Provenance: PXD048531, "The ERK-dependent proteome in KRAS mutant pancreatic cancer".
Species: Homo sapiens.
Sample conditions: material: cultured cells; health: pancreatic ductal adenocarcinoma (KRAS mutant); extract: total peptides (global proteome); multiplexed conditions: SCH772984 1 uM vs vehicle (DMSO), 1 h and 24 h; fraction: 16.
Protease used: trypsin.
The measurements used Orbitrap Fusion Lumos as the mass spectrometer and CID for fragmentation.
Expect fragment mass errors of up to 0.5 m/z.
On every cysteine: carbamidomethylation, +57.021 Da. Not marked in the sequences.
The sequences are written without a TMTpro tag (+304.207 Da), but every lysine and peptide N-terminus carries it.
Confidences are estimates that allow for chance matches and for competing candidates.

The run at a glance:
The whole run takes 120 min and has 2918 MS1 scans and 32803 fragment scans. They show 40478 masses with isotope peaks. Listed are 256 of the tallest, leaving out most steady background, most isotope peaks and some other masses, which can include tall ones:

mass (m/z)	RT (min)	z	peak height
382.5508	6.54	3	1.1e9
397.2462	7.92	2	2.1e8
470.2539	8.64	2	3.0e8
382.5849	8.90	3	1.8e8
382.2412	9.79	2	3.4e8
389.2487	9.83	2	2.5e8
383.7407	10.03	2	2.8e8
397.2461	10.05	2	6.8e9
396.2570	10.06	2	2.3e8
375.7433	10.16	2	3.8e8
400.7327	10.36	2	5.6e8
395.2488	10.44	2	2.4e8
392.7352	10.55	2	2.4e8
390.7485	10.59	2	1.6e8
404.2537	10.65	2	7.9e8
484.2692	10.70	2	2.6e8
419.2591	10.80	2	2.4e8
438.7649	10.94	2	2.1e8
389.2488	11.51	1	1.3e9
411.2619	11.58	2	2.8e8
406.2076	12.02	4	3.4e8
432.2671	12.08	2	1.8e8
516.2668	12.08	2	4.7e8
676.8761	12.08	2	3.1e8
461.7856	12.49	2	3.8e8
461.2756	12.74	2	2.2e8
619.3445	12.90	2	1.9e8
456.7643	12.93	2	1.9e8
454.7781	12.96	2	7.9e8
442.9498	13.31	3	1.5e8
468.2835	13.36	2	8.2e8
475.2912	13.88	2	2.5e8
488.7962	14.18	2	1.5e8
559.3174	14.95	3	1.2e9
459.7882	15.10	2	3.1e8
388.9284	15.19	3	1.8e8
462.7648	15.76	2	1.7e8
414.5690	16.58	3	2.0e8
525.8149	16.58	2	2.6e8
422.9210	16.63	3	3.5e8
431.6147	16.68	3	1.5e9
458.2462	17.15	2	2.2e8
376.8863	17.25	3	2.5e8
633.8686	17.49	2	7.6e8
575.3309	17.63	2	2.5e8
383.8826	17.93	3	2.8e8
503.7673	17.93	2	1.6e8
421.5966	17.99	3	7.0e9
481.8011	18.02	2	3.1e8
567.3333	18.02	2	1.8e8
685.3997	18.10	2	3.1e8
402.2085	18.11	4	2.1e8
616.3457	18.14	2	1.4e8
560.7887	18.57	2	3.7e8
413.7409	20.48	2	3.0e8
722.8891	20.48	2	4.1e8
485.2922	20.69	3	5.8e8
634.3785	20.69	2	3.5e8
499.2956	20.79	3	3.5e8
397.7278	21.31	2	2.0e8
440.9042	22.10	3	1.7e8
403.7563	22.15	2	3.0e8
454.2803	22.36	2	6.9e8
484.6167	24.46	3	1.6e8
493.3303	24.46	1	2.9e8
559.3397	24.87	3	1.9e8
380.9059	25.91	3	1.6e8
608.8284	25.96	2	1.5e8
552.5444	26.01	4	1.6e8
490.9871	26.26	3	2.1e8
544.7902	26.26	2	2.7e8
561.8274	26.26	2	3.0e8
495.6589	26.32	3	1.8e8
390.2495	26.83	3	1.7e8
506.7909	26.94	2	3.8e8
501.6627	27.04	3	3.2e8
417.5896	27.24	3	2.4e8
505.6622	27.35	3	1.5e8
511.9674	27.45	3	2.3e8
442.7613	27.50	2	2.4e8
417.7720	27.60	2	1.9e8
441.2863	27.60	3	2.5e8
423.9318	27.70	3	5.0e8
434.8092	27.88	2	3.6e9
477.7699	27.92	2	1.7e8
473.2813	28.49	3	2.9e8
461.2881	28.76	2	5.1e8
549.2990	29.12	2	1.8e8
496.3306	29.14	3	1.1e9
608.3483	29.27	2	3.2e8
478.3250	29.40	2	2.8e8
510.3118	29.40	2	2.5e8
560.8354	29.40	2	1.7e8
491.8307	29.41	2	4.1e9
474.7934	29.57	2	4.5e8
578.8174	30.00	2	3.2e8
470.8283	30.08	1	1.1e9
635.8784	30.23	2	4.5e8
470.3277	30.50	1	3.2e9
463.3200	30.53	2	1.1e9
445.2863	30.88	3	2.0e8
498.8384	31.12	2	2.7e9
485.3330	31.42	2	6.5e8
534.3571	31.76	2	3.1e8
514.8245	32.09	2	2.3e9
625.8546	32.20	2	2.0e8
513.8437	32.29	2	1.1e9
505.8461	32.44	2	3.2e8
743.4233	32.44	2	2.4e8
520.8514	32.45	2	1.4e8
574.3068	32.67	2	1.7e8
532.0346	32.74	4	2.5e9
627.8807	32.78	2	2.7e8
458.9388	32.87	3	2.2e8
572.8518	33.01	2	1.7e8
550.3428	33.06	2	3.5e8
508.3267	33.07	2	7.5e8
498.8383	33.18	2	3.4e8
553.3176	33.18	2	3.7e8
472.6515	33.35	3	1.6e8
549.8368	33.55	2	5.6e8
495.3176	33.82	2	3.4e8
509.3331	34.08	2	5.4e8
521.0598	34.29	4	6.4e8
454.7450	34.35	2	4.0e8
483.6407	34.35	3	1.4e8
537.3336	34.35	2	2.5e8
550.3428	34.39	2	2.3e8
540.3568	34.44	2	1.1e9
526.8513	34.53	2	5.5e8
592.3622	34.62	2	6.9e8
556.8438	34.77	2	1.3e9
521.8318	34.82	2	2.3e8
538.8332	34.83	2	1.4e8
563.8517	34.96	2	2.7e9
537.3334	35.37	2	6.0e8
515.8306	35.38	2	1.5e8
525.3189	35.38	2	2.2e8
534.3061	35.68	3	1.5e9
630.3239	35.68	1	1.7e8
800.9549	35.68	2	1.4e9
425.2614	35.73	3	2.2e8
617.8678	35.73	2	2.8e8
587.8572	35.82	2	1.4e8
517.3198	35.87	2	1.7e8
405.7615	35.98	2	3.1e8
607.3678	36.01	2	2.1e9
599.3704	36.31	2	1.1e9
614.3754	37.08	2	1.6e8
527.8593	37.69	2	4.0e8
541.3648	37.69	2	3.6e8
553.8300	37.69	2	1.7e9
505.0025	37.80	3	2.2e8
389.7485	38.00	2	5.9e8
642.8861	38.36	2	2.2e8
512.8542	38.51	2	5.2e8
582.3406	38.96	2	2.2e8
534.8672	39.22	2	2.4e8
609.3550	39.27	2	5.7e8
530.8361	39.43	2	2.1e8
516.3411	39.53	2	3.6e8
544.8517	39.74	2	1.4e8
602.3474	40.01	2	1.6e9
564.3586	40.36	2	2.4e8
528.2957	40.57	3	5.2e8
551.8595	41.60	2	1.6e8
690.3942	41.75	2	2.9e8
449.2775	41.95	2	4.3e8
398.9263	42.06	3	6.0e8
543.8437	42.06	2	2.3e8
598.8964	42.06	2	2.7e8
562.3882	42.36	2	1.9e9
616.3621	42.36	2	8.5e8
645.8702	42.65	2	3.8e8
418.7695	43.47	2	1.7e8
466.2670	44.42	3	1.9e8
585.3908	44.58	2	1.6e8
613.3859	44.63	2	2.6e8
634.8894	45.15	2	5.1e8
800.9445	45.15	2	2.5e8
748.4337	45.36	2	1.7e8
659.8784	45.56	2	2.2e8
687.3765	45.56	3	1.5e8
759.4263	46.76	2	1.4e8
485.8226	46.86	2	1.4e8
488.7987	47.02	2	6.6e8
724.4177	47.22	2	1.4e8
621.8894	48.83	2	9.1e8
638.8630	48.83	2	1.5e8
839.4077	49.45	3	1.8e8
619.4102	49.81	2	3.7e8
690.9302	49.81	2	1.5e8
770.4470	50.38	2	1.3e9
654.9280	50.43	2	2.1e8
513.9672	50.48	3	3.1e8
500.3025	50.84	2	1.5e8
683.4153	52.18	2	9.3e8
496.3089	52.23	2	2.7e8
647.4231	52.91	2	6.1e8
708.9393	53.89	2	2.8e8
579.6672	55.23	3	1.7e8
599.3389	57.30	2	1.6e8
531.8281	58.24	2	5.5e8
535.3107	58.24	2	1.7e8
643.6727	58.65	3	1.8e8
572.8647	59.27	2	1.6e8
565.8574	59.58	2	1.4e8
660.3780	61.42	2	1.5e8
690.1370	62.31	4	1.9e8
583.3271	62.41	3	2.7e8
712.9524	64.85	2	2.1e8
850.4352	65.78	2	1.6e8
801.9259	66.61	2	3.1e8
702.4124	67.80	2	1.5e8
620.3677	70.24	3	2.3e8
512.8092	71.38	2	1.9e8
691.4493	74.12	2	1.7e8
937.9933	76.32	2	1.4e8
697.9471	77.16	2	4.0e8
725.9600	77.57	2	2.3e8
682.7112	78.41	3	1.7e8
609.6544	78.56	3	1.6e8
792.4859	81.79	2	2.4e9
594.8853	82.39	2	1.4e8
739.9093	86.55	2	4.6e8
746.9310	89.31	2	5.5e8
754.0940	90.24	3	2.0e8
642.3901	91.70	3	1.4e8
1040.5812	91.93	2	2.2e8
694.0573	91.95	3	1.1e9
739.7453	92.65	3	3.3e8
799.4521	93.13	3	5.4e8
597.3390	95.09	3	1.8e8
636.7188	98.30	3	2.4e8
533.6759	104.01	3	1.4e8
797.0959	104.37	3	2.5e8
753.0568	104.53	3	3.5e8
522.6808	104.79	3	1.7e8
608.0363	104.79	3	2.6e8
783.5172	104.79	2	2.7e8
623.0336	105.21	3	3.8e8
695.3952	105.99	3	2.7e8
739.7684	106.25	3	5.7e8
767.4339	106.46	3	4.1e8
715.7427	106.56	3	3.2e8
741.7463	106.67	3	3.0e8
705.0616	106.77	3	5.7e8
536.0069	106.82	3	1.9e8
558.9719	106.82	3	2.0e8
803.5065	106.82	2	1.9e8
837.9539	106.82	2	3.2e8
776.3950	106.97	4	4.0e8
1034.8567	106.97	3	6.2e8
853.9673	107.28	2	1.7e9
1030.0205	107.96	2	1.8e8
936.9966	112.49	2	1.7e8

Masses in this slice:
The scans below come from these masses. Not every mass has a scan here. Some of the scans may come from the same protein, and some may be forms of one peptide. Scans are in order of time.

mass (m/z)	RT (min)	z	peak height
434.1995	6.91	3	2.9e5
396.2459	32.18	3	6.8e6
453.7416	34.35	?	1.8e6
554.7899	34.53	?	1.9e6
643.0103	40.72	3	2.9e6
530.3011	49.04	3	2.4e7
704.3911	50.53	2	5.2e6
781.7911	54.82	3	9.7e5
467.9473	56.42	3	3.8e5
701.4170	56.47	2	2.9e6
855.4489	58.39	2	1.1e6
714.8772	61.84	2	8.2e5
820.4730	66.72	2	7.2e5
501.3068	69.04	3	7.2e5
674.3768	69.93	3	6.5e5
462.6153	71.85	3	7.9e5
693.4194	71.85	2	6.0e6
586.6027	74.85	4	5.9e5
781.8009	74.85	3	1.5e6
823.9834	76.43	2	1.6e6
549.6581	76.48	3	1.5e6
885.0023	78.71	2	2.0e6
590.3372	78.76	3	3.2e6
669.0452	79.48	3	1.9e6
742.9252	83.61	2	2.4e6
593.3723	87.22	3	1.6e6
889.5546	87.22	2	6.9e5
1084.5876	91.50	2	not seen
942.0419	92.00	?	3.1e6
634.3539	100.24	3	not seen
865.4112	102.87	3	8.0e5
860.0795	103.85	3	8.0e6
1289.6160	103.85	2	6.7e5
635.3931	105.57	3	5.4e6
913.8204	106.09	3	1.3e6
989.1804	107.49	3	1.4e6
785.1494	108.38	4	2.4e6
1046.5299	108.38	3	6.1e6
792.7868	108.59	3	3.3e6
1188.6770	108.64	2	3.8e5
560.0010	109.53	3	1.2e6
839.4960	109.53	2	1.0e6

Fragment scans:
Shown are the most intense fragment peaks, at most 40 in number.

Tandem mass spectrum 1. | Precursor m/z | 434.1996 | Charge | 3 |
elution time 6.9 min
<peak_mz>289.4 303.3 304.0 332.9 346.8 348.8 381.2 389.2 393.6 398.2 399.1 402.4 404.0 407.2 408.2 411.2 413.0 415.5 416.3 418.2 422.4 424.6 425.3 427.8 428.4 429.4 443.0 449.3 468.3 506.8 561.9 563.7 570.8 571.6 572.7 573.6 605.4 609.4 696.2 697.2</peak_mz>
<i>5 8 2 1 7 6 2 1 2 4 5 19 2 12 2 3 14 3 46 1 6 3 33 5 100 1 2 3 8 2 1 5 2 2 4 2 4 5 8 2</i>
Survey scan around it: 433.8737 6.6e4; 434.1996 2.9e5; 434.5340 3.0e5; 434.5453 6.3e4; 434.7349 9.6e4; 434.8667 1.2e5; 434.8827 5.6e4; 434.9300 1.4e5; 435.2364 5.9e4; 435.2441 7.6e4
Fragment assignments: 289.4 (y2 +NR) | 449.3 (y3 +C) | 609.4 (y4 +C) | 696.2 (y5 +S) | 348.8 (y5^2) | 468.3 (b1 +Y) | 605.4 (b2 +H) | 303.3 (b2^2) | 428.4 (parent-H2O^3) | 697.2 (y5 13C)
Best match: YHSCCNR (0.95)
Protein: Nucleolar complex protein 4 homolog (NOC4L, Q9BVI4)

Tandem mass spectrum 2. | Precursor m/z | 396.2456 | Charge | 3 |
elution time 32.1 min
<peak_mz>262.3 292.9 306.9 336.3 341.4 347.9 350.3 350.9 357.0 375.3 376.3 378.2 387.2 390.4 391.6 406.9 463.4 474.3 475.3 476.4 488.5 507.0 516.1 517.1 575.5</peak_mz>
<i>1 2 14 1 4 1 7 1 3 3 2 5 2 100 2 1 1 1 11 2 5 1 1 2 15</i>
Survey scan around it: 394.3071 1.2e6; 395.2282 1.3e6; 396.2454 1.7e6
Fragment assignments: 375.3 (y3 +LSR) | 488.5 (y4 +L) | 575.5 (y5 +S) | 357.0 (y6^2 +H) | 475.3 (b2 +AV) | 306.9 (b3^2 +H) | 350.3 (b4^2 +S) | 341.4 (b4-H2O^2) | 390.4 (parent-H2O^3) | 476.4 (b2 13C)
Best match: AVHSLLSR (0.99)
Protein: Transformation/transcription domain-associated protein (TRRAP, Q9Y4A5)

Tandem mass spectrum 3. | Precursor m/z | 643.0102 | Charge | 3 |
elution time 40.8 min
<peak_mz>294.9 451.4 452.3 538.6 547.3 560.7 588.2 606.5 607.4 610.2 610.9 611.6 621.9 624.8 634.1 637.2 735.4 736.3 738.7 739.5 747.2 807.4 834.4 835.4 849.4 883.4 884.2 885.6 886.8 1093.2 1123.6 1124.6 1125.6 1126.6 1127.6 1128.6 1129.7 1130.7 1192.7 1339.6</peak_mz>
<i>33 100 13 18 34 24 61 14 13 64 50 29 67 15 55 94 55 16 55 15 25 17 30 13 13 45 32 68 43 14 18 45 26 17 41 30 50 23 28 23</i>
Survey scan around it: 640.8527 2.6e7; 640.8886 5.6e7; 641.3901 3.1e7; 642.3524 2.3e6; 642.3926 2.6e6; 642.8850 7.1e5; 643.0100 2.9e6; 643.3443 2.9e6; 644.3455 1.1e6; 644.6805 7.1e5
Fragment assignments: 451.4 (y1 +K) | 588.2 (y2 +H) | 294.9 (y2^2) | 735.4 (y3 +F) | 834.4 (y4 +V) | 560.7 (y7^2 +GND) | 747.2 (y11^2) | 807.4 (b5) | 547.3 (b8^2 +GND) | 1192.7 (b9 +V) | 1339.6 (b10 +F) | 738.7 (b11^2 +H) | 538.6 (b8-H2O^2) | 637.2 (parent-H2O^3) | 452.3 (y1 13C) | 835.4 (y4 13C)
Best match: ESNTAGNDVFHK (0.99)
Protein: Chloride intracellular channel protein 3 (CLIC3, O95833)

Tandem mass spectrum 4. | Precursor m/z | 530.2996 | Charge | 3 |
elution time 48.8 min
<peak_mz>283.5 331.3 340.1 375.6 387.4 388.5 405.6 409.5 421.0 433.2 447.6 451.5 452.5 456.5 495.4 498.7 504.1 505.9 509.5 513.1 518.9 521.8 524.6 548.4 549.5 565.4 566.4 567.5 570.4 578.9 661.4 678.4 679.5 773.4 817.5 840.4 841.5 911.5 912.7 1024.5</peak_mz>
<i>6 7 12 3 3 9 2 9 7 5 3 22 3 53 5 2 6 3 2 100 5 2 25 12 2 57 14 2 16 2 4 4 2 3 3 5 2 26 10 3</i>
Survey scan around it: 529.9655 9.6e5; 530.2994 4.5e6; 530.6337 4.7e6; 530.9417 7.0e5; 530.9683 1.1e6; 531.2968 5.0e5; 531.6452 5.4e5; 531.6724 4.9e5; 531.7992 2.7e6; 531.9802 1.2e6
Fragment assignments: 451.5 (y1 +K) | 565.4 (y2 +N) | 678.4 (y3 +L) | 340.1 (y3^2) | 433.2 (b1 +Q) | 840.4 (b4 +YDE) | 911.5 (b5 +A) | 456.5 (b5^2) | 1024.5 (b6 +L) | 513.1 (b6^2) | 548.4 (y2-NH3) | 661.4 (y3-NH3) | 524.6 (parent-H2O^3) | 452.5 (y1 13C) | 549.5 (y2-NH3 13C) | 566.4 (y2 13C) | 679.5 (y3 13C) | 841.5 (b4 13C) | 912.7 (b5 13C)
Best match: QYDEALNK (0.99)
Protein: DNA-dependent protein kinase catalytic subunit (PRKDC, P78527)

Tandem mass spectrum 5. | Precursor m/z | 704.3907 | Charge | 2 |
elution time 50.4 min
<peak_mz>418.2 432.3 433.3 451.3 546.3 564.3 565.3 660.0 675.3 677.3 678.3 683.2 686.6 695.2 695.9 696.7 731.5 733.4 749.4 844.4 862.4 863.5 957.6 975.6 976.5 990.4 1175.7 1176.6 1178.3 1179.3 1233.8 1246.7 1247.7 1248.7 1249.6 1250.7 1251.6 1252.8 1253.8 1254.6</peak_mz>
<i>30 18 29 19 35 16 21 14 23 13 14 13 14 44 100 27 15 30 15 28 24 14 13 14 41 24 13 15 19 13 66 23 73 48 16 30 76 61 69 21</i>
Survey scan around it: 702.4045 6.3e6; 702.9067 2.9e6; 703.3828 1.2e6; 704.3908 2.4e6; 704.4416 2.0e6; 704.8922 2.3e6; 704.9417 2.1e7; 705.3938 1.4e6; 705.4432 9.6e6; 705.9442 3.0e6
Fragment assignments: 733.4 (y7) | 862.4 (y8 +E) | 990.4 (y9 +Q) | 418.2 (b1 +L) | 546.3 (b2 +Q) | 675.3 (b3 +E) | 976.5 (b6 +TLS) | 1233.8 (b9 +AAD) | 844.4 (y8-H2O) | 695.9 (parent-H2O^2) | 863.5 (y8 13C)
Best match: LQETLSAADR (0.98)
Protein: DNA-dependent protein kinase catalytic subunit (PRKDC, P78527)

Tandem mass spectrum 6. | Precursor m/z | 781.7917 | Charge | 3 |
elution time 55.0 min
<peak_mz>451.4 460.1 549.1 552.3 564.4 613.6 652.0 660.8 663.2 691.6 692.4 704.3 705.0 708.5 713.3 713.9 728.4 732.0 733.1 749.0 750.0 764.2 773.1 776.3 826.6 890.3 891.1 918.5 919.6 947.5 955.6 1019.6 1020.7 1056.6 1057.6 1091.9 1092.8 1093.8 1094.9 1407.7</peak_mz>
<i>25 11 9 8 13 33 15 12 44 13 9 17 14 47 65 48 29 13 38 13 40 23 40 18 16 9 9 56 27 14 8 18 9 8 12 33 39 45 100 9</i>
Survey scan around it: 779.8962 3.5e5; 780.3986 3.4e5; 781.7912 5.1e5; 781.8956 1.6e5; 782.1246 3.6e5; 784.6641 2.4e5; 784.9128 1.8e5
Fragment assignments: 451.4 (y1 +K) | 564.4 (y2 +L) | 918.5 (y5 +PEQ) | 460.1 (y5^2) | 1019.6 (y6 +T) | 955.6 (y11^2) | 549.1 (b4^2) | 613.6 (b5^2 +E) | 663.2 (b6^2 +V) | 713.3 (b7^2 +T) | 826.6 (b9^2 +PE) | 890.3 (b10^2 +Q) | 947.5 (b11^2 +L) | 919.6 (y5 13C) | 1020.7 (y6 13C)
Best match: ETKEEVTPEQLK (0.99)
Protein: Probable U3 small nucleolar RNA-associated protein 11 (UTP11, Q9Y3A2)

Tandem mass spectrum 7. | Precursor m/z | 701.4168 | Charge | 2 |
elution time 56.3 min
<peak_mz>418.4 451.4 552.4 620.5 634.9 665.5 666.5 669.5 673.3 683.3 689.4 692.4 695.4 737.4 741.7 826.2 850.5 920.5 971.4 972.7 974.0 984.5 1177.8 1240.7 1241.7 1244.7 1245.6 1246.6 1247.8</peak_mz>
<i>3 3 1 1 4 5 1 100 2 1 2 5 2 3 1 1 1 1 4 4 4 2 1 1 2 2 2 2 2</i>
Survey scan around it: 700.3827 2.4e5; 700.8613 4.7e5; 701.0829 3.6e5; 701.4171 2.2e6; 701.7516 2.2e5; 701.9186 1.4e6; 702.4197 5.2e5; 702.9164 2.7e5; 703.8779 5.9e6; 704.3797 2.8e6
Fragment assignments: 451.4 (y1 +K) | 552.4 (y2 +T) | 665.5 (y3 +L) | 984.5 (y6 +GM[Oxidation]D) | 418.4 (b1 +L) | 737.4 (b4 +GM[Oxidation]D) | 850.5 (b5 +L) | 692.4 (parent-H2O^2) | 666.5 (y3 13C)
Best match: LGM[Oxidation]DLTK (0.90)
Protein: Oxysterol-binding protein-related protein 10 (OSBPL10, Q9BXB5) (or a close relative)

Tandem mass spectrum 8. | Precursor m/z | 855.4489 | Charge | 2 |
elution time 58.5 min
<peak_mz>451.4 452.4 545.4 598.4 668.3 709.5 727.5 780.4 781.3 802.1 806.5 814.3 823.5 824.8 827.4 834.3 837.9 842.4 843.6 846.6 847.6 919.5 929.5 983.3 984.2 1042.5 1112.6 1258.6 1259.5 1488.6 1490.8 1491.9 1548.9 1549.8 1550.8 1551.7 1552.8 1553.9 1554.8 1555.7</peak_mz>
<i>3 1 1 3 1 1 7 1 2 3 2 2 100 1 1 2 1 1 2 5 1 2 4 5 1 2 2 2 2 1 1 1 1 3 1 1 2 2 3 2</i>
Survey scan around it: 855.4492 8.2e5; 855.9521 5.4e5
Fragment assignments: 451.4 (y1 +K) | 598.4 (y2 +F) | 727.5 (y3 +E) | 929.5 (y5 +SD) | 1258.6 (y8 +SEI) | 781.3 (b4) | 983.3 (b6 +SD) | 1112.6 (b7 +E) | 846.6 (parent-H2O^2) | 984.2 (b6 13C)
Best match: M[Oxidation]SEISDEFK (0.99)
Protein: Coatomer subunit gamma-1 (COPG1, Q9Y678)

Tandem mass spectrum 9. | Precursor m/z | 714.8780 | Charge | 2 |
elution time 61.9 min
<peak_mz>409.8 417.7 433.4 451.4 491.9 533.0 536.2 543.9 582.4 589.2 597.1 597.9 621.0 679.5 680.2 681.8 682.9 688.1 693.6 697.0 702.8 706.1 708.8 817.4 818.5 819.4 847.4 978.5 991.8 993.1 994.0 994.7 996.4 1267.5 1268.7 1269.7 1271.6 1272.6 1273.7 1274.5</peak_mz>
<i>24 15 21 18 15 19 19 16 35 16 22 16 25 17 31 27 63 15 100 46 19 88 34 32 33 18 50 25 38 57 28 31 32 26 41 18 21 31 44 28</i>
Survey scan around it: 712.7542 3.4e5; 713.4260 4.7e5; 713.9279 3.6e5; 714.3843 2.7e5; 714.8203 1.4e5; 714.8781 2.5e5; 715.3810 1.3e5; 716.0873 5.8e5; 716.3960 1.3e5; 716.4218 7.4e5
Fragment assignments: 451.4 (y3 +LYR) | 582.4 (y4 +M) | 996.4 (y8) | 433.4 (b1 +Q) | 589.2 (b3 +GV) | 847.4 (b5 +EE) | 978.5 (b6 +M) | 706.1 (parent-H2O^2)
Best match: QGVEEMLYR (0.90)
Protein: Condensin-2 complex subunit G2 (NCAPG2, Q86XI2)

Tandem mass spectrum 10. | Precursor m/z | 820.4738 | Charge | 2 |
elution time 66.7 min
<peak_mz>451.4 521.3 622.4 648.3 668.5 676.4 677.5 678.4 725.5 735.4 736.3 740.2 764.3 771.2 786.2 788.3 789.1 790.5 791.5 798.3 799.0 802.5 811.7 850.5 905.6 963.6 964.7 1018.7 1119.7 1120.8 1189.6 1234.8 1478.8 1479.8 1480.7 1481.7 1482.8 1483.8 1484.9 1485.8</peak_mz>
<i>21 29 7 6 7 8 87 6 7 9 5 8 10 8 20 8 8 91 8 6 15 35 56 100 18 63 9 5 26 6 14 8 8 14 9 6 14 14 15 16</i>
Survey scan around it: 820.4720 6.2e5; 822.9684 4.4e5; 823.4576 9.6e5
Fragment assignments: 451.4 (y1 +K) | 677.5 (y3 +PE) | 790.5 (y4 +L) | 905.6 (y5 +D) | 1018.7 (y6 +L) | 1119.7 (y7 +T) | 1234.8 (y8 +D) | 521.3 (b2 +TD) | 622.4 (b3 +T) | 735.4 (b4 +L) | 850.5 (b5 +D) | 963.6 (b6 +L) | 1189.6 (b8 +PE) | 811.7 (parent-H2O^2) | 678.4 (y3 13C) | 736.3 (b4 13C) | 791.5 (y4 13C) | 964.7 (b6 13C) | 1120.8 (y7 13C)
Best match: TDTLDLPEK (0.99)
Protein: Endoplasmic reticulum aminopeptidase 2 (ERAP2, Q6P179)

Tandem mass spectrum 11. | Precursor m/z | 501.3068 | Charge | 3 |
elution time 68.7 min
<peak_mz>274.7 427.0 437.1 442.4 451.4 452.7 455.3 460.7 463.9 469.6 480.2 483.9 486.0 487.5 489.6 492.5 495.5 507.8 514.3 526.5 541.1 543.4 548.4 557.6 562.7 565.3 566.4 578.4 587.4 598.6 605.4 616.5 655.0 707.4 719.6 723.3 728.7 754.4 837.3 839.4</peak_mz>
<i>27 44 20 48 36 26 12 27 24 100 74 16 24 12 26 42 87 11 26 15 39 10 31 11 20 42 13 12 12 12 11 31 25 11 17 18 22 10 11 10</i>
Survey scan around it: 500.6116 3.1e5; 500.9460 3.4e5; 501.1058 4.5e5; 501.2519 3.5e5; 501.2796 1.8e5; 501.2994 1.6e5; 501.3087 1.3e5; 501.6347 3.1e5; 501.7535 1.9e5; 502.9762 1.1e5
Fragment assignments: no ion series assigned
Best match: none found

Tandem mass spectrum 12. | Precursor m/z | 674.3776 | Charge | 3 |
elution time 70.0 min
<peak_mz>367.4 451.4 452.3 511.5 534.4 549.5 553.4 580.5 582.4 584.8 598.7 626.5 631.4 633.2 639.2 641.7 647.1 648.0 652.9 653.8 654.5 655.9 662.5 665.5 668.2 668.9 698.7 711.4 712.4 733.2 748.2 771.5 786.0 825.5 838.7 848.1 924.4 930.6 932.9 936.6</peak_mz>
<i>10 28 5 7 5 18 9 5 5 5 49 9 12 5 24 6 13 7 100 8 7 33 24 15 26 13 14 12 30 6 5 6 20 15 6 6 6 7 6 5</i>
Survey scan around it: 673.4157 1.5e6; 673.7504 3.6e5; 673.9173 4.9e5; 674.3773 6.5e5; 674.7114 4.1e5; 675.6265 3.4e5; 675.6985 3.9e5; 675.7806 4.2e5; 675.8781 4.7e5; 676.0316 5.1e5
Fragment assignments: 451.4 (y1 +K) | 711.4 (y3 +LM[Oxidation]) | 825.5 (y4 +N) | 698.7 (y9^2) | 626.5 (b3 +AHL) | 655.9 (b9^2) | 712.4 (b10^2 +L) | 786.0 (b11^2 +M[Oxidation]) | 647.1 (b9-H2O^2) | 549.5 (b7^2 or y11^3) | 598.7 (b8^2 or y2) | 452.3 (y1 13C)
Best match: AHLPDVCVNLM[Oxidation]K (0.99)
Protein: DNA-dependent protein kinase catalytic subunit (PRKDC, P78527)

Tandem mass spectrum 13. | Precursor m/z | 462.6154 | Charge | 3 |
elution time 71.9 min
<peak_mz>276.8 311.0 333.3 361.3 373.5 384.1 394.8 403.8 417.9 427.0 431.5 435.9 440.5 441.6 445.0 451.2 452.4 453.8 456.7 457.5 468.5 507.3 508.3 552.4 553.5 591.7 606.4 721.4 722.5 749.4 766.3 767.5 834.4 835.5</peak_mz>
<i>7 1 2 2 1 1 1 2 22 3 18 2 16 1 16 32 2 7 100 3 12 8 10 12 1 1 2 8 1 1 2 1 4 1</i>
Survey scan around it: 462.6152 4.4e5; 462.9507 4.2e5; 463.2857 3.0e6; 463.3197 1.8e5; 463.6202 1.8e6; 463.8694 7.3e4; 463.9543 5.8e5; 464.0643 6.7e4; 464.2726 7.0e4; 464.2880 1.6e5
Against scan 7, the neutral mass is about 15.99 Da lighter. Recurring here: scan 7's y1 and y2. Moved by the same mass: that scan's b4 to 721.4, b5 to 834.4.
Fragment assignments: 451.2 (y1 +K) | 552.4 (y2 +T) | 276.8 (y2^2) | 606.4 (b3 +LGM) | 721.4 (b4 +D) | 361.3 (b4^2) | 834.4 (b5 +L) | 417.9 (b5^2) | 468.5 (b6^2 +T) | 553.5 (y2 13C) | 722.5 (b4 13C) | 835.5 (b5 13C)
Best match: LGMDLTK (0.99)
Protein: Oxysterol-binding protein-related protein 10 (OSBPL10, Q9BXB5) (or a close relative)

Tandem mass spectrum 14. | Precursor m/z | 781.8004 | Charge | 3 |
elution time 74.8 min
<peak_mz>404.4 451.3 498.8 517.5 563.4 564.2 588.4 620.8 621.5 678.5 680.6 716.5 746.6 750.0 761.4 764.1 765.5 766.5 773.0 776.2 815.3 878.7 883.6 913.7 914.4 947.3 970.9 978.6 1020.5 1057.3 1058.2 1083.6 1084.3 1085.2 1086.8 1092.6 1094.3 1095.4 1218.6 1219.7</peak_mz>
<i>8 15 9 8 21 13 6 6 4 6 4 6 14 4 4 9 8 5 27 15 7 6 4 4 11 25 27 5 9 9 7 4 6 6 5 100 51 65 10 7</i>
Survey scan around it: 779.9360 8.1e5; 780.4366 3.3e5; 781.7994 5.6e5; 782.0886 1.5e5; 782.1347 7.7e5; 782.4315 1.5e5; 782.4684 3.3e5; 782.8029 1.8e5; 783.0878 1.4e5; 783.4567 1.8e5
Fragment assignments: 451.3 (y1 +K) | 883.6 (y2 +K) | 498.8 (y3^2 +L) | 563.4 (y4^2 +E) | 620.8 (y5^2 +D) | 878.7 (y9^2) | 914.4 (y10^2 +A) | 970.9 (y11^2 +L) | 404.4 (b1 +V) | 517.5 (b2 +L) | 588.4 (b3 +A) | 716.5 (b4 +Q) | 1218.6 (b8) | 947.3 (b11^2 +ELK) | 776.2 (parent-H2O^3) | 1219.7 (b8 13C)
Best match: VLAQCNIDELKK (0.99)
Protein: Kinase D-interacting substrate of 220 kDa (KIDINS220, Q9ULH0)

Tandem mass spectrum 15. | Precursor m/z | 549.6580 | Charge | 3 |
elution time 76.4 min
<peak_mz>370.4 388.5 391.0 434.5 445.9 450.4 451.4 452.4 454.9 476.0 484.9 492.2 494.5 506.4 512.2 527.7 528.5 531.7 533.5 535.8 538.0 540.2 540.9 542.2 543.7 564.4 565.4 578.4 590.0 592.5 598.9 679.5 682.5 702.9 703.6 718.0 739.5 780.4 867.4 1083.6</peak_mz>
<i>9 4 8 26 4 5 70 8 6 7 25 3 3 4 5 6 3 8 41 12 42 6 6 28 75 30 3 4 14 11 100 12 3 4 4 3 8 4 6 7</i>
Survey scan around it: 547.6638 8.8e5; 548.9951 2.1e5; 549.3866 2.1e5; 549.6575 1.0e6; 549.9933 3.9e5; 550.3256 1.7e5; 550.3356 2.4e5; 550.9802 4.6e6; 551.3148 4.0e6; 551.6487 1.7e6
Fragment assignments: 451.4 (y1 +K) | 564.4 (y2 +L) | 679.5 (y3 +D) | 780.4 (y4 +T) | 391.0 (y4^2) | 454.9 (y5^2 +Q) | 592.5 (b3 +SSL) | 739.5 (b4 +F) | 370.4 (b4^2) | 867.4 (b5 +Q) | 434.5 (b5^2) | 484.9 (b6^2 +T) | 1083.6 (b7 +D) | 542.2 (b7^2) | 598.9 (b8^2 +L) | 445.9 (y5-H2O^2) | 476.0 (b6-H2O^2) | 533.5 (b7-H2O^2) | 590.0 (b8-H2O^2) | 543.7 (parent-H2O^3) | 452.4 (y1 13C) | 565.4 (y2 13C)
Best match: SSLFQTDLK (0.99)
Protein: Kinase D-interacting substrate of 220 kDa (KIDINS220, Q9ULH0)

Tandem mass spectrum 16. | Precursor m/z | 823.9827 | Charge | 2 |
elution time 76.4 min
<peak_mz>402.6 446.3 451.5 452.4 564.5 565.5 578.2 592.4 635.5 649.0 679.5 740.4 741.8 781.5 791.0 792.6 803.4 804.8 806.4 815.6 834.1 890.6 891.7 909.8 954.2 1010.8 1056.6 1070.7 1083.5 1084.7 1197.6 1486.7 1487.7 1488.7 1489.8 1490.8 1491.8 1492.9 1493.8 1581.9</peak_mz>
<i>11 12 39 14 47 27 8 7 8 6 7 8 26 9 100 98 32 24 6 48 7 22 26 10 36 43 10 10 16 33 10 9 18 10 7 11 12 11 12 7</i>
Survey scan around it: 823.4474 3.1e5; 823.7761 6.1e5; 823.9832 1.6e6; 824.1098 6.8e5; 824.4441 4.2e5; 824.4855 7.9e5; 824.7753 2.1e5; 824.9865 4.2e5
The same neutral mass as scan 15, in a different charge state and at about the same time. The peaks in common include that scan's b3, b7 and y3.
Fragment assignments: 679.5 (y3 +DLK) | 592.4 (b3 +SSL) | 1083.5 (b7) | 890.6 (y5-H2O) | 451.5 (y1 or a2) | 564.5 (y2 or a3)
Best match: SSLFQTDLK (0.98)
Protein: Kinase D-interacting substrate of 220 kDa (KIDINS220, Q9ULH0)

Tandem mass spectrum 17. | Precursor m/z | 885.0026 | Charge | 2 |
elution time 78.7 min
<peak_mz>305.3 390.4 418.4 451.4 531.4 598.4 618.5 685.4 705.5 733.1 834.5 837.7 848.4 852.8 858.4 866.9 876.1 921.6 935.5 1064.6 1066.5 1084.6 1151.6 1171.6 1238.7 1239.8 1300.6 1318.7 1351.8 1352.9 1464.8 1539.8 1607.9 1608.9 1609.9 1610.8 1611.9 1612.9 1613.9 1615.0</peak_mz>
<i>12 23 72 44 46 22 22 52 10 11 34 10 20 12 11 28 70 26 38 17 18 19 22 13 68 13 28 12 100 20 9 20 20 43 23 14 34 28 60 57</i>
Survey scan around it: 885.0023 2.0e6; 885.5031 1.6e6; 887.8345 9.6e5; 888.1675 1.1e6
Fragment assignments: 451.4 (y1 +K) | 598.4 (y2 +F) | 685.4 (y3 +S) | 848.4 (y4 +Y) | 935.5 (y5 +S) | 1064.6 (y6 +E) | 1151.6 (y7 +S) | 1238.7 (y8 +S) | 1351.8 (y9 +I) | 418.4 (b1 +I) | 531.4 (b2 +I) | 618.5 (b3 +S) | 705.5 (b4 +S) | 834.5 (b5 +E) | 921.6 (b6 +S) | 1084.6 (b7 +Y) | 1171.6 (b8 +S) | 1318.7 (b9 +F) | 1066.5 (b7-H2O) | 1300.6 (b9-H2O) | 390.4 (a1) | 876.1 (parent-H2O^2) | 1239.8 (y8 13C) | 1352.9 (y9 13C)
Best match: IISSESYSFK (0.99)
Protein: DNA-dependent protein kinase catalytic subunit (PRKDC, P78527)

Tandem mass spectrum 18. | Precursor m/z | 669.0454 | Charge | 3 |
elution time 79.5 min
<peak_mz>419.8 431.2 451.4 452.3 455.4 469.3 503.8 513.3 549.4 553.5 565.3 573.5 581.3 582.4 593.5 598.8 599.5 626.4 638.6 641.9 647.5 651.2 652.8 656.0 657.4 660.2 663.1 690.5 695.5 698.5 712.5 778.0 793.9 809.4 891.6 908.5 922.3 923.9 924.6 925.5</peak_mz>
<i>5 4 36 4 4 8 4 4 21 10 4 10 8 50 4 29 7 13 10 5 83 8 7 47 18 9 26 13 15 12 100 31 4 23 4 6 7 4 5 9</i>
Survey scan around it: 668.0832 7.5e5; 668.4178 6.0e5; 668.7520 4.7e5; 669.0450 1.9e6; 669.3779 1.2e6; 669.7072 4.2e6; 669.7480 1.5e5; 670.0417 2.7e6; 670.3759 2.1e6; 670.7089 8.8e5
Relative to scan 12, the neutral mass is about 16.00 Da lighter. The peaks in common include scan 12's b3, b9^2, b10^2 and y1. Moved by the same mass, divided by the ion's charge: that scan's b11^2 to 778.0, y3 to 695.5, y4 to 809.4, y9^2 to 690.5.
Fragment assignments: 451.4 (y1 +K) | 582.4 (y2 +M) | 695.5 (y3 +L) | 809.4 (y4 +N) | 908.5 (y5 +V) | 641.9 (y8^2 +DVC) | 690.5 (y9^2 +P) | 513.3 (b2 +AH) | 626.4 (b3 +L) | 419.8 (b5^2 +PD) | 469.3 (b6^2 +V) | 549.4 (b7^2 +C) | 598.8 (b8^2 +V) | 656.0 (b9^2 +N) | 712.5 (b10^2 +L) | 778.0 (b11^2 +M) | 891.6 (y5-NH3) | 663.1 (parent-H2O^3) | 452.3 (y1 13C)
Best match: AHLPDVCVNLMK (0.99)
Protein: DNA-dependent protein kinase catalytic subunit (PRKDC, P78527)

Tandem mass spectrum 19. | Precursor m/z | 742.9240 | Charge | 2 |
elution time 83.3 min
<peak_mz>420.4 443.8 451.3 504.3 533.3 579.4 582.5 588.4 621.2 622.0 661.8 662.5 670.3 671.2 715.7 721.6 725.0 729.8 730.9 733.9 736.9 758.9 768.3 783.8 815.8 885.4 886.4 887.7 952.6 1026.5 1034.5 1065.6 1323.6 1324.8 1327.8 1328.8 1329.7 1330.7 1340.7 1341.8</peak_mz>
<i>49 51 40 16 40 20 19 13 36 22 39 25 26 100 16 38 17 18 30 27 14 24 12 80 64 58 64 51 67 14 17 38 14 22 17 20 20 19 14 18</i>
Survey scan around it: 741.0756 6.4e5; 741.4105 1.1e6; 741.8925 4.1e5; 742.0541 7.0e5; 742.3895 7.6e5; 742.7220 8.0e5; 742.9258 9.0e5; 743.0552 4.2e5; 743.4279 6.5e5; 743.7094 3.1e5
Fragment assignments: 451.3 (y1 +K) | 582.5 (y2 +M) | 768.3 (y3 +W) | 952.6 (y5 +PS) | 1065.6 (y6 +L) | 420.4 (b1 +D) | 533.3 (b2 +L) | 1034.5 (b6) | 733.9 (parent-H2O^2)
Best match: DLPSWMK (0.80) or other (0.20)
Protein: DNA-dependent protein kinase catalytic subunit (PRKDC, P78527), if the peptide is right

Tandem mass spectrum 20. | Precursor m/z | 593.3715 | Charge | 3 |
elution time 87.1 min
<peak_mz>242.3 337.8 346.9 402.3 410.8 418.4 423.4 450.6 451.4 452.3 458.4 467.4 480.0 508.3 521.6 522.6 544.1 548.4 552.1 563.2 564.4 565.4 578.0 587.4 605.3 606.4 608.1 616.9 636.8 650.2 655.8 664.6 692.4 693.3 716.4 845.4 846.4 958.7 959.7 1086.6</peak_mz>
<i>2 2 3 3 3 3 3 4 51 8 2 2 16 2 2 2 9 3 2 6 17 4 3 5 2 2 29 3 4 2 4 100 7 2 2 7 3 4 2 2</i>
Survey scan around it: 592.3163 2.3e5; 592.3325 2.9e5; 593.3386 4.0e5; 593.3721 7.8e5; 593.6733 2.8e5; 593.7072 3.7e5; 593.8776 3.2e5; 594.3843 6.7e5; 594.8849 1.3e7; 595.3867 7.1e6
Fragment assignments: 451.4 (y1 +K) | 564.4 (y2 +I) | 692.4 (y3 +Q) | 346.9 (y3^2) | 410.8 (y4^2 +Q) | 616.9 (y8^2) | 418.4 (b1 +I) | 716.4 (b4 +QGL) | 845.4 (b5 +E) | 423.4 (b5^2) | 958.7 (b6 +L) | 480.0 (b6^2) | 544.1 (b7^2 +Q) | 664.6 (b9^2 +QI) | 608.1 (b8^2 or y8-H2O^2) | 452.3 (y1 13C) | 565.4 (y2 13C) | 693.3 (y3 13C) | 846.4 (b5 13C) | 959.7 (b6 13C)
Best match: IQGLELQQIK (0.99)
Protein: PX domain-containing protein kinase-like protein (PXK, Q7Z7A4)

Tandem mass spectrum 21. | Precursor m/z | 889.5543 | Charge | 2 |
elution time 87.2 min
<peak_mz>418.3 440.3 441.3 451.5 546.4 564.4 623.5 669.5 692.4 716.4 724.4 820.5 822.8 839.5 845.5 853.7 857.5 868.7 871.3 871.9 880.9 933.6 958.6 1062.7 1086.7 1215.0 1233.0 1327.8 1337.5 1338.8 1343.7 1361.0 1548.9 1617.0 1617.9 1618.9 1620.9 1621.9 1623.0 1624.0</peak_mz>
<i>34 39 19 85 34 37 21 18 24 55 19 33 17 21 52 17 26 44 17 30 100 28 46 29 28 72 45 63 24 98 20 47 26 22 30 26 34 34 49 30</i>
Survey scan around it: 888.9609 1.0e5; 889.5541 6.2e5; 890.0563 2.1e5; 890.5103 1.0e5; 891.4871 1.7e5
The same neutral mass as scan 20, at another charge and at about the same time. Recurring here: that scan's b1, b4, b5, b6, y1, y2 and y3.
Fragment assignments: 451.5 (y1 +K) | 564.4 (y2 +I) | 692.4 (y3 +Q) | 820.5 (y4 +Q) | 933.6 (y5 +L) | 1062.7 (y6 +E) | 1233.0 (y8 +GL) | 1361.0 (y9 +Q) | 418.3 (b1 +I) | 546.4 (b2 +Q) | 716.4 (b4 +GL) | 845.5 (b5 +E) | 958.6 (b6 +L) | 1086.7 (b7 +Q) | 1327.8 (b9 +QI) | 880.9 (parent-H2O^2)
Best match: IQGLELQQIK (0.99)
Protein: PX domain-containing protein kinase-like protein (PXK, Q7Z7A4)

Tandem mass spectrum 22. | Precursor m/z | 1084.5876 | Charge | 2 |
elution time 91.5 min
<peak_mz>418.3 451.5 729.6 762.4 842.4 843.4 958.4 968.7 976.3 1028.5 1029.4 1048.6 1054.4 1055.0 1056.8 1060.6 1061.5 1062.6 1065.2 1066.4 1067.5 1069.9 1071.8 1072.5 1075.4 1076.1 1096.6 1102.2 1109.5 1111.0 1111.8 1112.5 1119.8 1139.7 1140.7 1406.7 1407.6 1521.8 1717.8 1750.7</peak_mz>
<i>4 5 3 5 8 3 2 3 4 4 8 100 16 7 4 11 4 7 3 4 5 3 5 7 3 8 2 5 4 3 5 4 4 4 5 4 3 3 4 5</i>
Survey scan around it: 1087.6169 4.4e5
Fragment assignments: 451.5 (y1 +K) | 729.6 (y3 +N[Deamidated]Y) | 1029.4 (y5 +WN) | 1406.7 (y8 +TLY) | 1521.8 (y9 +D) | 1750.7 (y11 +TQ) | 418.3 (b1 +I) | 762.4 (b4 +TQD) | 1139.7 (b7 +TLY) | 1717.8 (b11) | 958.4 (b6-H2O) | 1407.6 (y8 13C)
Best match: ITQDTLYWNN[Deamidated]YK (0.60) or ITQDTLYWN[Deamidated]NYK (0.15) or ITQDTLYWNNYK as its M+1 isotope (0.05) or other (0.20)
Protein: U3 small nucleolar RNA-associated protein 15 homolog (UTP15, Q8TED0)

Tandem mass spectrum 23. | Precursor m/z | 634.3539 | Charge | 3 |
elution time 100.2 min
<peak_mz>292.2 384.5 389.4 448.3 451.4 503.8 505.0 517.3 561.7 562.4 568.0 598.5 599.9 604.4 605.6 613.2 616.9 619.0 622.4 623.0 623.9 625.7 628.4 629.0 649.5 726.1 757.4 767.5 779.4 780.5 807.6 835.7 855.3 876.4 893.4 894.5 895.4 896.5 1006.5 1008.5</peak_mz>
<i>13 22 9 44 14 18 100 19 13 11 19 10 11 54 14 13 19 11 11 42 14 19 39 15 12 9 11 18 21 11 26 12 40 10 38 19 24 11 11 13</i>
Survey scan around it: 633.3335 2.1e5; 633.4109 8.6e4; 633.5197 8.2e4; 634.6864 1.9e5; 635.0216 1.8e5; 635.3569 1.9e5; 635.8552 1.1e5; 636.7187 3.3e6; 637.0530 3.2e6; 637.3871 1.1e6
Fragment assignments: 517.3 (y4) | 779.4 (y6 +FD) | 893.4 (y7 +N) | 1006.5 (y8 +L) | 503.8 (y8^2) | 568.0 (y9^2 +Q) | 649.5 (y10^2 +Y) | 604.4 (b3 +SLV) | 767.5 (b4 +Y) | 895.4 (b5 +Q) | 448.3 (b5^2) | 1008.5 (b6 +L) | 505.0 (b6^2) | 561.7 (b7^2 +N) | 757.4 (b10^2 +FDQ) | 807.6 (b11^2 +T) | 876.4 (y7-NH3) | 628.4 (parent-H2O^3) | 605.6 (b3 13C) | 780.5 (y6 13C) | 894.5 (y7 13C) | 896.5 (b5 13C)
Best match: SLVYQLNFDQTLR (0.99)
Protein: Alpha-1,6-mannosyl-glycoprotein 2-beta-N-acetylglucosaminyltransferase (MGAT2, Q10469)

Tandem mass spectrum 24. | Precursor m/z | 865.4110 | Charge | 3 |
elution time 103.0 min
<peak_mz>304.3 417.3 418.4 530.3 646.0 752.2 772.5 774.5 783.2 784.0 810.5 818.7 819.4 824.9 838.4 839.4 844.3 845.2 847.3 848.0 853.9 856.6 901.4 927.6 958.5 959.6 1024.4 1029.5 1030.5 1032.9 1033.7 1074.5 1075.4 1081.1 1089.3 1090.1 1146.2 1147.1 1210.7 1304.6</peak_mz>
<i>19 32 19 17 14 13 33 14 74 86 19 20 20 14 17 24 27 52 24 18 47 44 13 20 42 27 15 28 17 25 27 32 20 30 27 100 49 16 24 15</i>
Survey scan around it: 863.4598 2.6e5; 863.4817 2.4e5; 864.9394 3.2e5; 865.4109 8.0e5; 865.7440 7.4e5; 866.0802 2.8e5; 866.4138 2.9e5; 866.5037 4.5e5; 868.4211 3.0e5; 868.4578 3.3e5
Fragment assignments: 304.3 (y2 +ER) | 417.3 (y3 +L) | 530.3 (y4 +L) | 772.5 (y6 +NQ) | 901.4 (y7 +E) | 958.5 (y8 +G) | 1029.5 (y9 +A) | 646.0 (y11^2 +NM[Oxidation]) | 856.6 (b4) | 1074.5 (b6 +AF) | 1304.6 (b8 +TE) | 783.2 (b10^2 +NM[Oxidation]) | 818.7 (b11^2 +A) | 847.3 (b12^2 +G) | 1032.9 (b15^2 +ENQ) | 1146.2 (b17^2 +LL) | 1210.7 (b18^2 +E) | 774.5 (b10-H2O^2) | 838.4 (b4-H2O or b12-H2O^2) | 927.6 (y16^2 or b5) | 1089.3 (y18^2 or b16^2) | 959.6 (y8 13C) | 1030.5 (y9 13C) | 1075.4 (b6 13C)
Best match: LCYDAFTENM[Oxidation]AGENQLLER (0.99)
Protein: DNA-dependent protein kinase catalytic subunit (PRKDC, P78527)

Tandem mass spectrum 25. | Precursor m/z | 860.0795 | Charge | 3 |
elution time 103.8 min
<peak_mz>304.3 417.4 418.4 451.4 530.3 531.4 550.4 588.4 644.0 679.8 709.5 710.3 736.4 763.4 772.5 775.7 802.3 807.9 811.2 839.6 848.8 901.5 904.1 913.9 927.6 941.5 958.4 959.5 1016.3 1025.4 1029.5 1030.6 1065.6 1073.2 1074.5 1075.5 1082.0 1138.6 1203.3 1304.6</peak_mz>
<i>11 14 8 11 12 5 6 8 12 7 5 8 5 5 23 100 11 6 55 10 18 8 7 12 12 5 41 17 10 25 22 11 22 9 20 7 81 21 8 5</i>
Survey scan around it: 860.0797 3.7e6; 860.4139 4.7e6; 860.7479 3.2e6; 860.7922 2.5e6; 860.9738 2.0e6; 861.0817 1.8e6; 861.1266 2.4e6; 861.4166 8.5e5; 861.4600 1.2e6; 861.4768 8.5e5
Relative to scan 24, the neutral mass is about 15.99 Da lighter. Shared peaks include scan 24's b8, y2, y3, y4, y6, y7, y8 and y9. Shifted by that mass, divided by the ion's charge: scan 24's b10^2 to 775.7, b12^2 to 839.6, b15^2 to 1025.4.
Fragment assignments: 304.3 (y2 +ER) | 417.4 (y3 +L) | 530.3 (y4 +L) | 772.5 (y6 +NQ) | 901.5 (y7 +E) | 451.4 (y7^2) | 958.4 (y8 +G) | 1029.5 (y9 +A) | 927.6 (b5) | 1074.5 (b6 +F) | 588.4 (b7^2 +T) | 1304.6 (b8 +E) | 775.7 (b10^2 +NM) | 811.2 (b11^2 +A) | 839.6 (b12^2 +G) | 904.1 (b13^2 +E) | 1025.4 (b15^2 +NQ) | 1082.0 (b16^2 +L) | 941.5 (y8-NH3) | 1016.3 (b15-H2O^2) | 550.4 (a2) | 531.4 (y4 13C) | 959.5 (y8 13C) | 1030.6 (y9 13C) | 1075.5 (b6 13C)
Best match: LCYDAFTENMAGENQLLER (0.99)
Protein: DNA-dependent protein kinase catalytic subunit (PRKDC, P78527)

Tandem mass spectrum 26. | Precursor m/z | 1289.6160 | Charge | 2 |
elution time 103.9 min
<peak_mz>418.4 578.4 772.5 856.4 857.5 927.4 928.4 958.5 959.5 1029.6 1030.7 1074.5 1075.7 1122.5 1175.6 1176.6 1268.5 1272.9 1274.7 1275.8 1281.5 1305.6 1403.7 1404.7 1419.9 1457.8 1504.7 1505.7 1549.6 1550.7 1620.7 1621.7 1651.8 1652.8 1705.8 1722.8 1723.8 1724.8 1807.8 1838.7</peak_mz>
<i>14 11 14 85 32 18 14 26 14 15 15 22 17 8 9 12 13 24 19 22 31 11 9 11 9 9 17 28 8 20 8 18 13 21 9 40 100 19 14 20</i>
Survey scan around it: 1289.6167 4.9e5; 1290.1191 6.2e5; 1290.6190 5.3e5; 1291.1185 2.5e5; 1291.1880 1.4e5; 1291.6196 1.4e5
The same neutral mass as scan 25, in a different charge state and at about the same time. The peaks in common include that scan's b5, b6, y6, y8 and y9.
Fragment assignments: 772.5 (y6) | 958.5 (y8 +GE) | 1029.6 (y9 +A) | 1274.7 (y11 +NM) | 1403.7 (y12 +E) | 1504.7 (y13 +T) | 1651.8 (y14 +F) | 1722.8 (y15 +A) | 418.4 (b1 +L) | 578.4 (b2 +C) | 856.4 (b4 +YD) | 927.4 (b5 +A) | 1074.5 (b6 +F) | 1175.6 (b7 +T) | 1549.6 (b10 +ENM) | 1620.7 (b11 +A) | 1705.8 (y15-NH3) | 1281.5 (parent-NH3^2) | 857.5 (b4 13C) | 959.5 (y8 13C) | 1075.7 (b6 13C)
Best match: LCYDAFTENMAGENQLLER (0.99)
Protein: DNA-dependent protein kinase catalytic subunit (PRKDC, P78527)

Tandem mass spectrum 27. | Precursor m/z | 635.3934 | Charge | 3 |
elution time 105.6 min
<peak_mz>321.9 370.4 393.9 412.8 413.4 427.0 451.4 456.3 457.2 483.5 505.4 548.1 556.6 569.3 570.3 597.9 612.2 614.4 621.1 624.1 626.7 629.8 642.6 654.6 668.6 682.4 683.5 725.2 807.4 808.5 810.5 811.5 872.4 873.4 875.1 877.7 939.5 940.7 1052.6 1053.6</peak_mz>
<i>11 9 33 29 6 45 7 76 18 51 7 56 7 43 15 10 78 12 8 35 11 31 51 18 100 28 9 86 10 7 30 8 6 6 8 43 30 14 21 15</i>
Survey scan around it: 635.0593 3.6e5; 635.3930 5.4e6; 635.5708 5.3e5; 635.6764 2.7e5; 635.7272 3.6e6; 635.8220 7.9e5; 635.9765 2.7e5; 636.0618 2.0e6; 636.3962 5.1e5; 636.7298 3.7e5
Fragment assignments: 456.3 (y4) | 569.3 (y5 +L) | 682.4 (y6 +L) | 810.5 (y7 +Q) | 939.5 (y8 +E) | 1052.6 (y9 +L) | 505.4 (b2 +LS) | 321.9 (b3^2 +H) | 370.4 (b4^2 +P) | 427.0 (b5^2 +L) | 483.5 (b6^2 +L) | 548.1 (b7^2 +E) | 612.2 (b8^2 +Q) | 668.6 (b9^2 +L) | 725.2 (b10^2 +L) | 614.4 (a3) | 457.2 (y4 13C) | 570.3 (y5 13C) | 683.5 (y6 13C) | 811.5 (y7 13C) | 940.7 (y8 13C) | 1053.6 (y9 13C)
Best match: LSHPLLEQLLPALR (0.99)
Protein: Condensin-2 complex subunit G2 (NCAPG2, Q86XI2)

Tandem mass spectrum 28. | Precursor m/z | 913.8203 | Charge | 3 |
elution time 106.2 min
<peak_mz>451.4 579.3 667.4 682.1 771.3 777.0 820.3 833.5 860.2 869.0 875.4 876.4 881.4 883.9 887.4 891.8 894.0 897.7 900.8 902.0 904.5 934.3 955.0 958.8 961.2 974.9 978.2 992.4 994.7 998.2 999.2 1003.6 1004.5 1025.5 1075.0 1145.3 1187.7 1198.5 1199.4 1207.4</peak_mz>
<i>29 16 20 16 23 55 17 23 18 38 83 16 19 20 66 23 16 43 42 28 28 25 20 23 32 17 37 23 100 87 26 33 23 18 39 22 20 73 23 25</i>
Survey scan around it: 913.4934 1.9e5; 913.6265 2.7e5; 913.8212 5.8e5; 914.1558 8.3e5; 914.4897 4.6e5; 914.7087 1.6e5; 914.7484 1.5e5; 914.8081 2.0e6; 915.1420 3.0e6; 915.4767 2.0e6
Fragment assignments: 451.4 (y3 +YLR) | 875.4 (y7) | 1003.6 (y8 +Q) | 1187.7 (y10 +LA) | 771.3 (y14^2) | 1198.5 (b9) | 777.0 (b13^2) | 833.5 (b14^2 +L) | 869.0 (b15^2 +A) | 1145.3 (b20^2) | 860.2 (b15-H2O^2) | 876.4 (y7 13C) | 1004.5 (y8 13C) | 1199.4 (b9 13C)
Best match: TFEGGGCGQPSGILAQPTLLYLR (0.90)
Protein: DNA-dependent protein kinase catalytic subunit (PRKDC, P78527)

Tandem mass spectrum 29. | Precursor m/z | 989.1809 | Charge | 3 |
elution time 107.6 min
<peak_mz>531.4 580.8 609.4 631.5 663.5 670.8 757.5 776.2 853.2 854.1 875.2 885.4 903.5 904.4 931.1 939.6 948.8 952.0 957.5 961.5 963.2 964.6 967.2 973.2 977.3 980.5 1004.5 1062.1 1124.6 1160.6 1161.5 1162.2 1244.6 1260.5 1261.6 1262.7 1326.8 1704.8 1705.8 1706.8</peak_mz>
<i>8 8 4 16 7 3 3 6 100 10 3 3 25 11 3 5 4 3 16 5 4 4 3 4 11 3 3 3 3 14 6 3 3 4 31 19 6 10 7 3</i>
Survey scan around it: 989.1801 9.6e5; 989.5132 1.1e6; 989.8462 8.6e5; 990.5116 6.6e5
Fragment assignments: 885.4 (y8) | 663.5 (y12^2) | 1704.8 (y16) | 853.2 (y16^2) | 903.5 (y17^2 +T) | 1160.6 (b8) | 1261.6 (b9 +T) | 631.5 (b9^2) | 1262.7 (b9 13C) | 1705.8 (y16 13C)
Best match: GWDLVDAVTPGPQPTLEQLEEGGPR (0.90)
Protein: Inverted formin-2 (INF2, Q27J81)

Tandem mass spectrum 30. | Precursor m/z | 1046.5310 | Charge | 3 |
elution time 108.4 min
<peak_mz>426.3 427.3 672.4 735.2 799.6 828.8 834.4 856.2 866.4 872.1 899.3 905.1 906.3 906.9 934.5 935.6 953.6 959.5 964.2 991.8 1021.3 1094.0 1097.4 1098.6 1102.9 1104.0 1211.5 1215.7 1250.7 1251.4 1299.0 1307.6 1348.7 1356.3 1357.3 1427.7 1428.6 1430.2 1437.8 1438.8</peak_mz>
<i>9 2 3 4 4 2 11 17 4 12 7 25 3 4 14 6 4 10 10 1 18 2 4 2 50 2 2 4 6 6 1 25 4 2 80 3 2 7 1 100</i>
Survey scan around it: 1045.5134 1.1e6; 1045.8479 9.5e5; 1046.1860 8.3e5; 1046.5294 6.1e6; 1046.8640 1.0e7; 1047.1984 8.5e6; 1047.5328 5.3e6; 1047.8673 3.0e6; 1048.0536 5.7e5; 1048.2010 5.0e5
Fragment assignments: 426.3 (y3 +YPF) | 934.5 (y8) | 1097.4 (y9 +Y) | 1211.5 (y10 +N) | 1427.7 (y12 +TD) | 735.2 (b11^2) | 799.6 (b12^2 +E) | 856.2 (b13^2 +I) | 964.2 (b15^2 +TD) | 1021.3 (b16^2 +N) | 1102.9 (b17^2 +Y) | 1250.7 (b20^2 +PQA) | 1307.6 (b21^2 +I) | 427.3 (y3 13C) | 935.6 (y8 13C) | 1098.6 (y9 13C) | 1428.6 (y12 13C)
Best match: DQAVAVQHSVEEITDNYPQAIVYPF (0.90)
Protein: DNA-dependent protein kinase catalytic subunit (PRKDC, P78527)

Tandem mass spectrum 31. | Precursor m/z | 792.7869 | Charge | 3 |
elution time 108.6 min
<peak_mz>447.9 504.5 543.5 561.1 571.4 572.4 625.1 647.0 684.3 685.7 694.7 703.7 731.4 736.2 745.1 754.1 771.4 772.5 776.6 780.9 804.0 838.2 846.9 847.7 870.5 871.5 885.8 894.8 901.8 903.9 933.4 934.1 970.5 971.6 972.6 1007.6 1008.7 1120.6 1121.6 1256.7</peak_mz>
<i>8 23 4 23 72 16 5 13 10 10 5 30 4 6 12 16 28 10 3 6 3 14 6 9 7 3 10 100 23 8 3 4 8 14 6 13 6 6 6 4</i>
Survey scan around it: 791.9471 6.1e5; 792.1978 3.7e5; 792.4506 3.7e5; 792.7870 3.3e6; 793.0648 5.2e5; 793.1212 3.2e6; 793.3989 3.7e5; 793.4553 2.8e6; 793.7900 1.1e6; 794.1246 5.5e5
Fragment assignments: 571.4 (y5) | 684.3 (y6 +I) | 771.4 (y7 +S) | 870.5 (y8 +V) | 971.6 (y9 +T) | 1256.7 (y12 +N[Deamidated]GL) | 685.7 (y13^2 +L) | 731.4 (b5) | 1007.6 (b7 +YI) | 504.5 (b7^2) | 1120.6 (b8 +L) | 561.1 (b8^2) | 647.0 (b10^2 +N[Deamidated]G) | 703.7 (b11^2 +L) | 754.1 (b12^2 +T) | 745.1 (b12-H2O^2) | 838.2 (b14-H2O^2) | 894.8 (b15-H2O^2) | 572.4 (y5 13C) | 772.5 (y7 13C) | 871.5 (y8 13C) | 972.6 (y9 13C) | 1008.7 (b7 13C)
Best match: ALNAGYILN[Deamidated]GLTVSIPGLER (0.85) or other (0.15)
Protein: Coatomer subunit gamma-1 (COPG1, Q9Y678)

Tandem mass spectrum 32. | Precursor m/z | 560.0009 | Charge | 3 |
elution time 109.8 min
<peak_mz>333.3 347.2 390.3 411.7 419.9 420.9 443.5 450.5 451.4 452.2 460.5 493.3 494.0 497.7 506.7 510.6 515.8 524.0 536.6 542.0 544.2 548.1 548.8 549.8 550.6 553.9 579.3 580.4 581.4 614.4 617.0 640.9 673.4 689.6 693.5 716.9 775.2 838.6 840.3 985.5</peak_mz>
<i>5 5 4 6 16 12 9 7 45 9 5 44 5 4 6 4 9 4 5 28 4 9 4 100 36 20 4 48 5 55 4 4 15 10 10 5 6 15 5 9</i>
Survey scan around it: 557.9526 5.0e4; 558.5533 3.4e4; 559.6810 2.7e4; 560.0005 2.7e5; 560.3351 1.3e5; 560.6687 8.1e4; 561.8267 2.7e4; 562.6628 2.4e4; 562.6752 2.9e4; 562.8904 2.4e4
Fragment assignments: 451.4 (y1 +K) | 580.4 (y2 +E) | 693.5 (y3 +L) | 347.2 (y3^2) | 838.6 (b4) | 419.9 (b4^2) | 985.5 (b5 +F) | 493.3 (b5^2) | 549.8 (b6^2 +L) | 581.4 (y2 13C)
Best match: FLCIFLEK (0.99)
Protein: DNA-dependent protein kinase catalytic subunit (PRKDC, P78527)

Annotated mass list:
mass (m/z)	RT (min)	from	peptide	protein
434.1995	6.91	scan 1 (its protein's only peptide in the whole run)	YHSCCNR	NOC4L (rests on one peptide)
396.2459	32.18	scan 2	AVHSLLSR	TRRAP
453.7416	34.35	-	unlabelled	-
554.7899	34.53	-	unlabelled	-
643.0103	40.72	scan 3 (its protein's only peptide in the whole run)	ESNTAGNDVFHK	CLIC3 (rests on one peptide)
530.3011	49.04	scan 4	QYDEALNK	PRKDC
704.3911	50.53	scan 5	LQETLSAADR	PRKDC
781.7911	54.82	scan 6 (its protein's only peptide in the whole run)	ETKEEVTPEQLK	UTP11 (rests on one peptide)
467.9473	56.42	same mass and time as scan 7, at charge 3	LGM[Oxidation]DLTK	OSBPL10 (or a close relative)
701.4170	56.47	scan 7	LGM[Oxidation]DLTK	OSBPL10 (or a close relative)
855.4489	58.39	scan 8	M[Oxidation]SEISDEFK	COPG1
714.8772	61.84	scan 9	QGVEEMLYR	NCAPG2
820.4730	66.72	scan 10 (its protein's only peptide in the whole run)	TDTLDLPEK	ERAP2 (rests on one peptide)
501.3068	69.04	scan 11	unlabelled	-
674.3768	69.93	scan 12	AHLPDVCVNLM[Oxidation]K	PRKDC
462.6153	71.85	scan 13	LGMDLTK	OSBPL10 (or a close relative)
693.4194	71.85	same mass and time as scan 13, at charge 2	LGMDLTK	OSBPL10 (or a close relative)
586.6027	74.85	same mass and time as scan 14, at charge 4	VLAQCNIDELKK	KIDINS220
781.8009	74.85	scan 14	VLAQCNIDELKK	KIDINS220
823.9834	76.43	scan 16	SSLFQTDLK	KIDINS220
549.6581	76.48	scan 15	SSLFQTDLK	KIDINS220
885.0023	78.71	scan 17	IISSESYSFK	PRKDC
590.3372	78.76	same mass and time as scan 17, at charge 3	IISSESYSFK	PRKDC
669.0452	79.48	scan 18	AHLPDVCVNLMK	PRKDC
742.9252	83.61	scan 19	DLPSWMK (uncertain)	PRKDC, if the peptide is right
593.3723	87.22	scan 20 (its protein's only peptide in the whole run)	IQGLELQQIK	PXK (rests on one peptide)
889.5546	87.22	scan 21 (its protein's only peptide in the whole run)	IQGLELQQIK	PXK (rests on one peptide)
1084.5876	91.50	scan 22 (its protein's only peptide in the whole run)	ITQDTLYWNN[Deamidated]YK (uncertain)	UTP15 (rests on one peptide)
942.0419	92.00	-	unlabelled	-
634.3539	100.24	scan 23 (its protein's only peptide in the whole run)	SLVYQLNFDQTLR	MGAT2 (rests on one peptide)
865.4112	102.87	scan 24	LCYDAFTENM[Oxidation]AGENQLLER	PRKDC
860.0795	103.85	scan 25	LCYDAFTENMAGENQLLER	PRKDC
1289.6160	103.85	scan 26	LCYDAFTENMAGENQLLER	PRKDC
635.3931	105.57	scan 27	LSHPLLEQLLPALR	NCAPG2
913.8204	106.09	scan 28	TFEGGGCGQPSGILAQPTLLYLR	PRKDC
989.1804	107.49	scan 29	GWDLVDAVTPGPQPTLEQLEEGGPR	INF2
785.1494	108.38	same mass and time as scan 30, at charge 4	DQAVAVQHSVEEITDNYPQAIVYPF	PRKDC
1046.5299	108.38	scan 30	DQAVAVQHSVEEITDNYPQAIVYPF	PRKDC
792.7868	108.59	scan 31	ALNAGYILN[Deamidated]GLTVSIPGLER	COPG1
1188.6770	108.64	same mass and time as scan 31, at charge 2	ALNAGYILN[Deamidated]GLTVSIPGLER	COPG1
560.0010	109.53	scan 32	FLCIFLEK	PRKDC
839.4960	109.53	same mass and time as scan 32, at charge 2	FLCIFLEK	PRKDC

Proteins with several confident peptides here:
- Scans 4, 5, 12, 17, 18, 24, 25, 26, 28, 30 and 32: 8 peptides of DNA-dependent protein kinase catalytic subunit (PRKDC, P78527). These scans cover residues 15-24, 88-95, 1223-1245, 1393-1404, 1918-1936, 2971-2978 and 3509-3543 of its 4128 residues. Scan 19 may belong here too.
- Scans 8 and 31: 2 peptides of Coatomer subunit gamma-1 (COPG1, Q9Y678). These scans cover residues 368-376 and 541-560 of its 874 residues.
- Scans 9 and 27: 2 peptides of Condensin-2 complex subunit G2 (NCAPG2, Q86XI2). These scans cover residues 321-329 and 452-465 of its 1143 residues.
- Scans 14, 15 and 16: 2 peptides of Kinase D-interacting substrate of 220 kDa (KIDINS220, Q9ULH0). These scans cover residues 1246-1257 and 1500-1508 of its 1771 residues.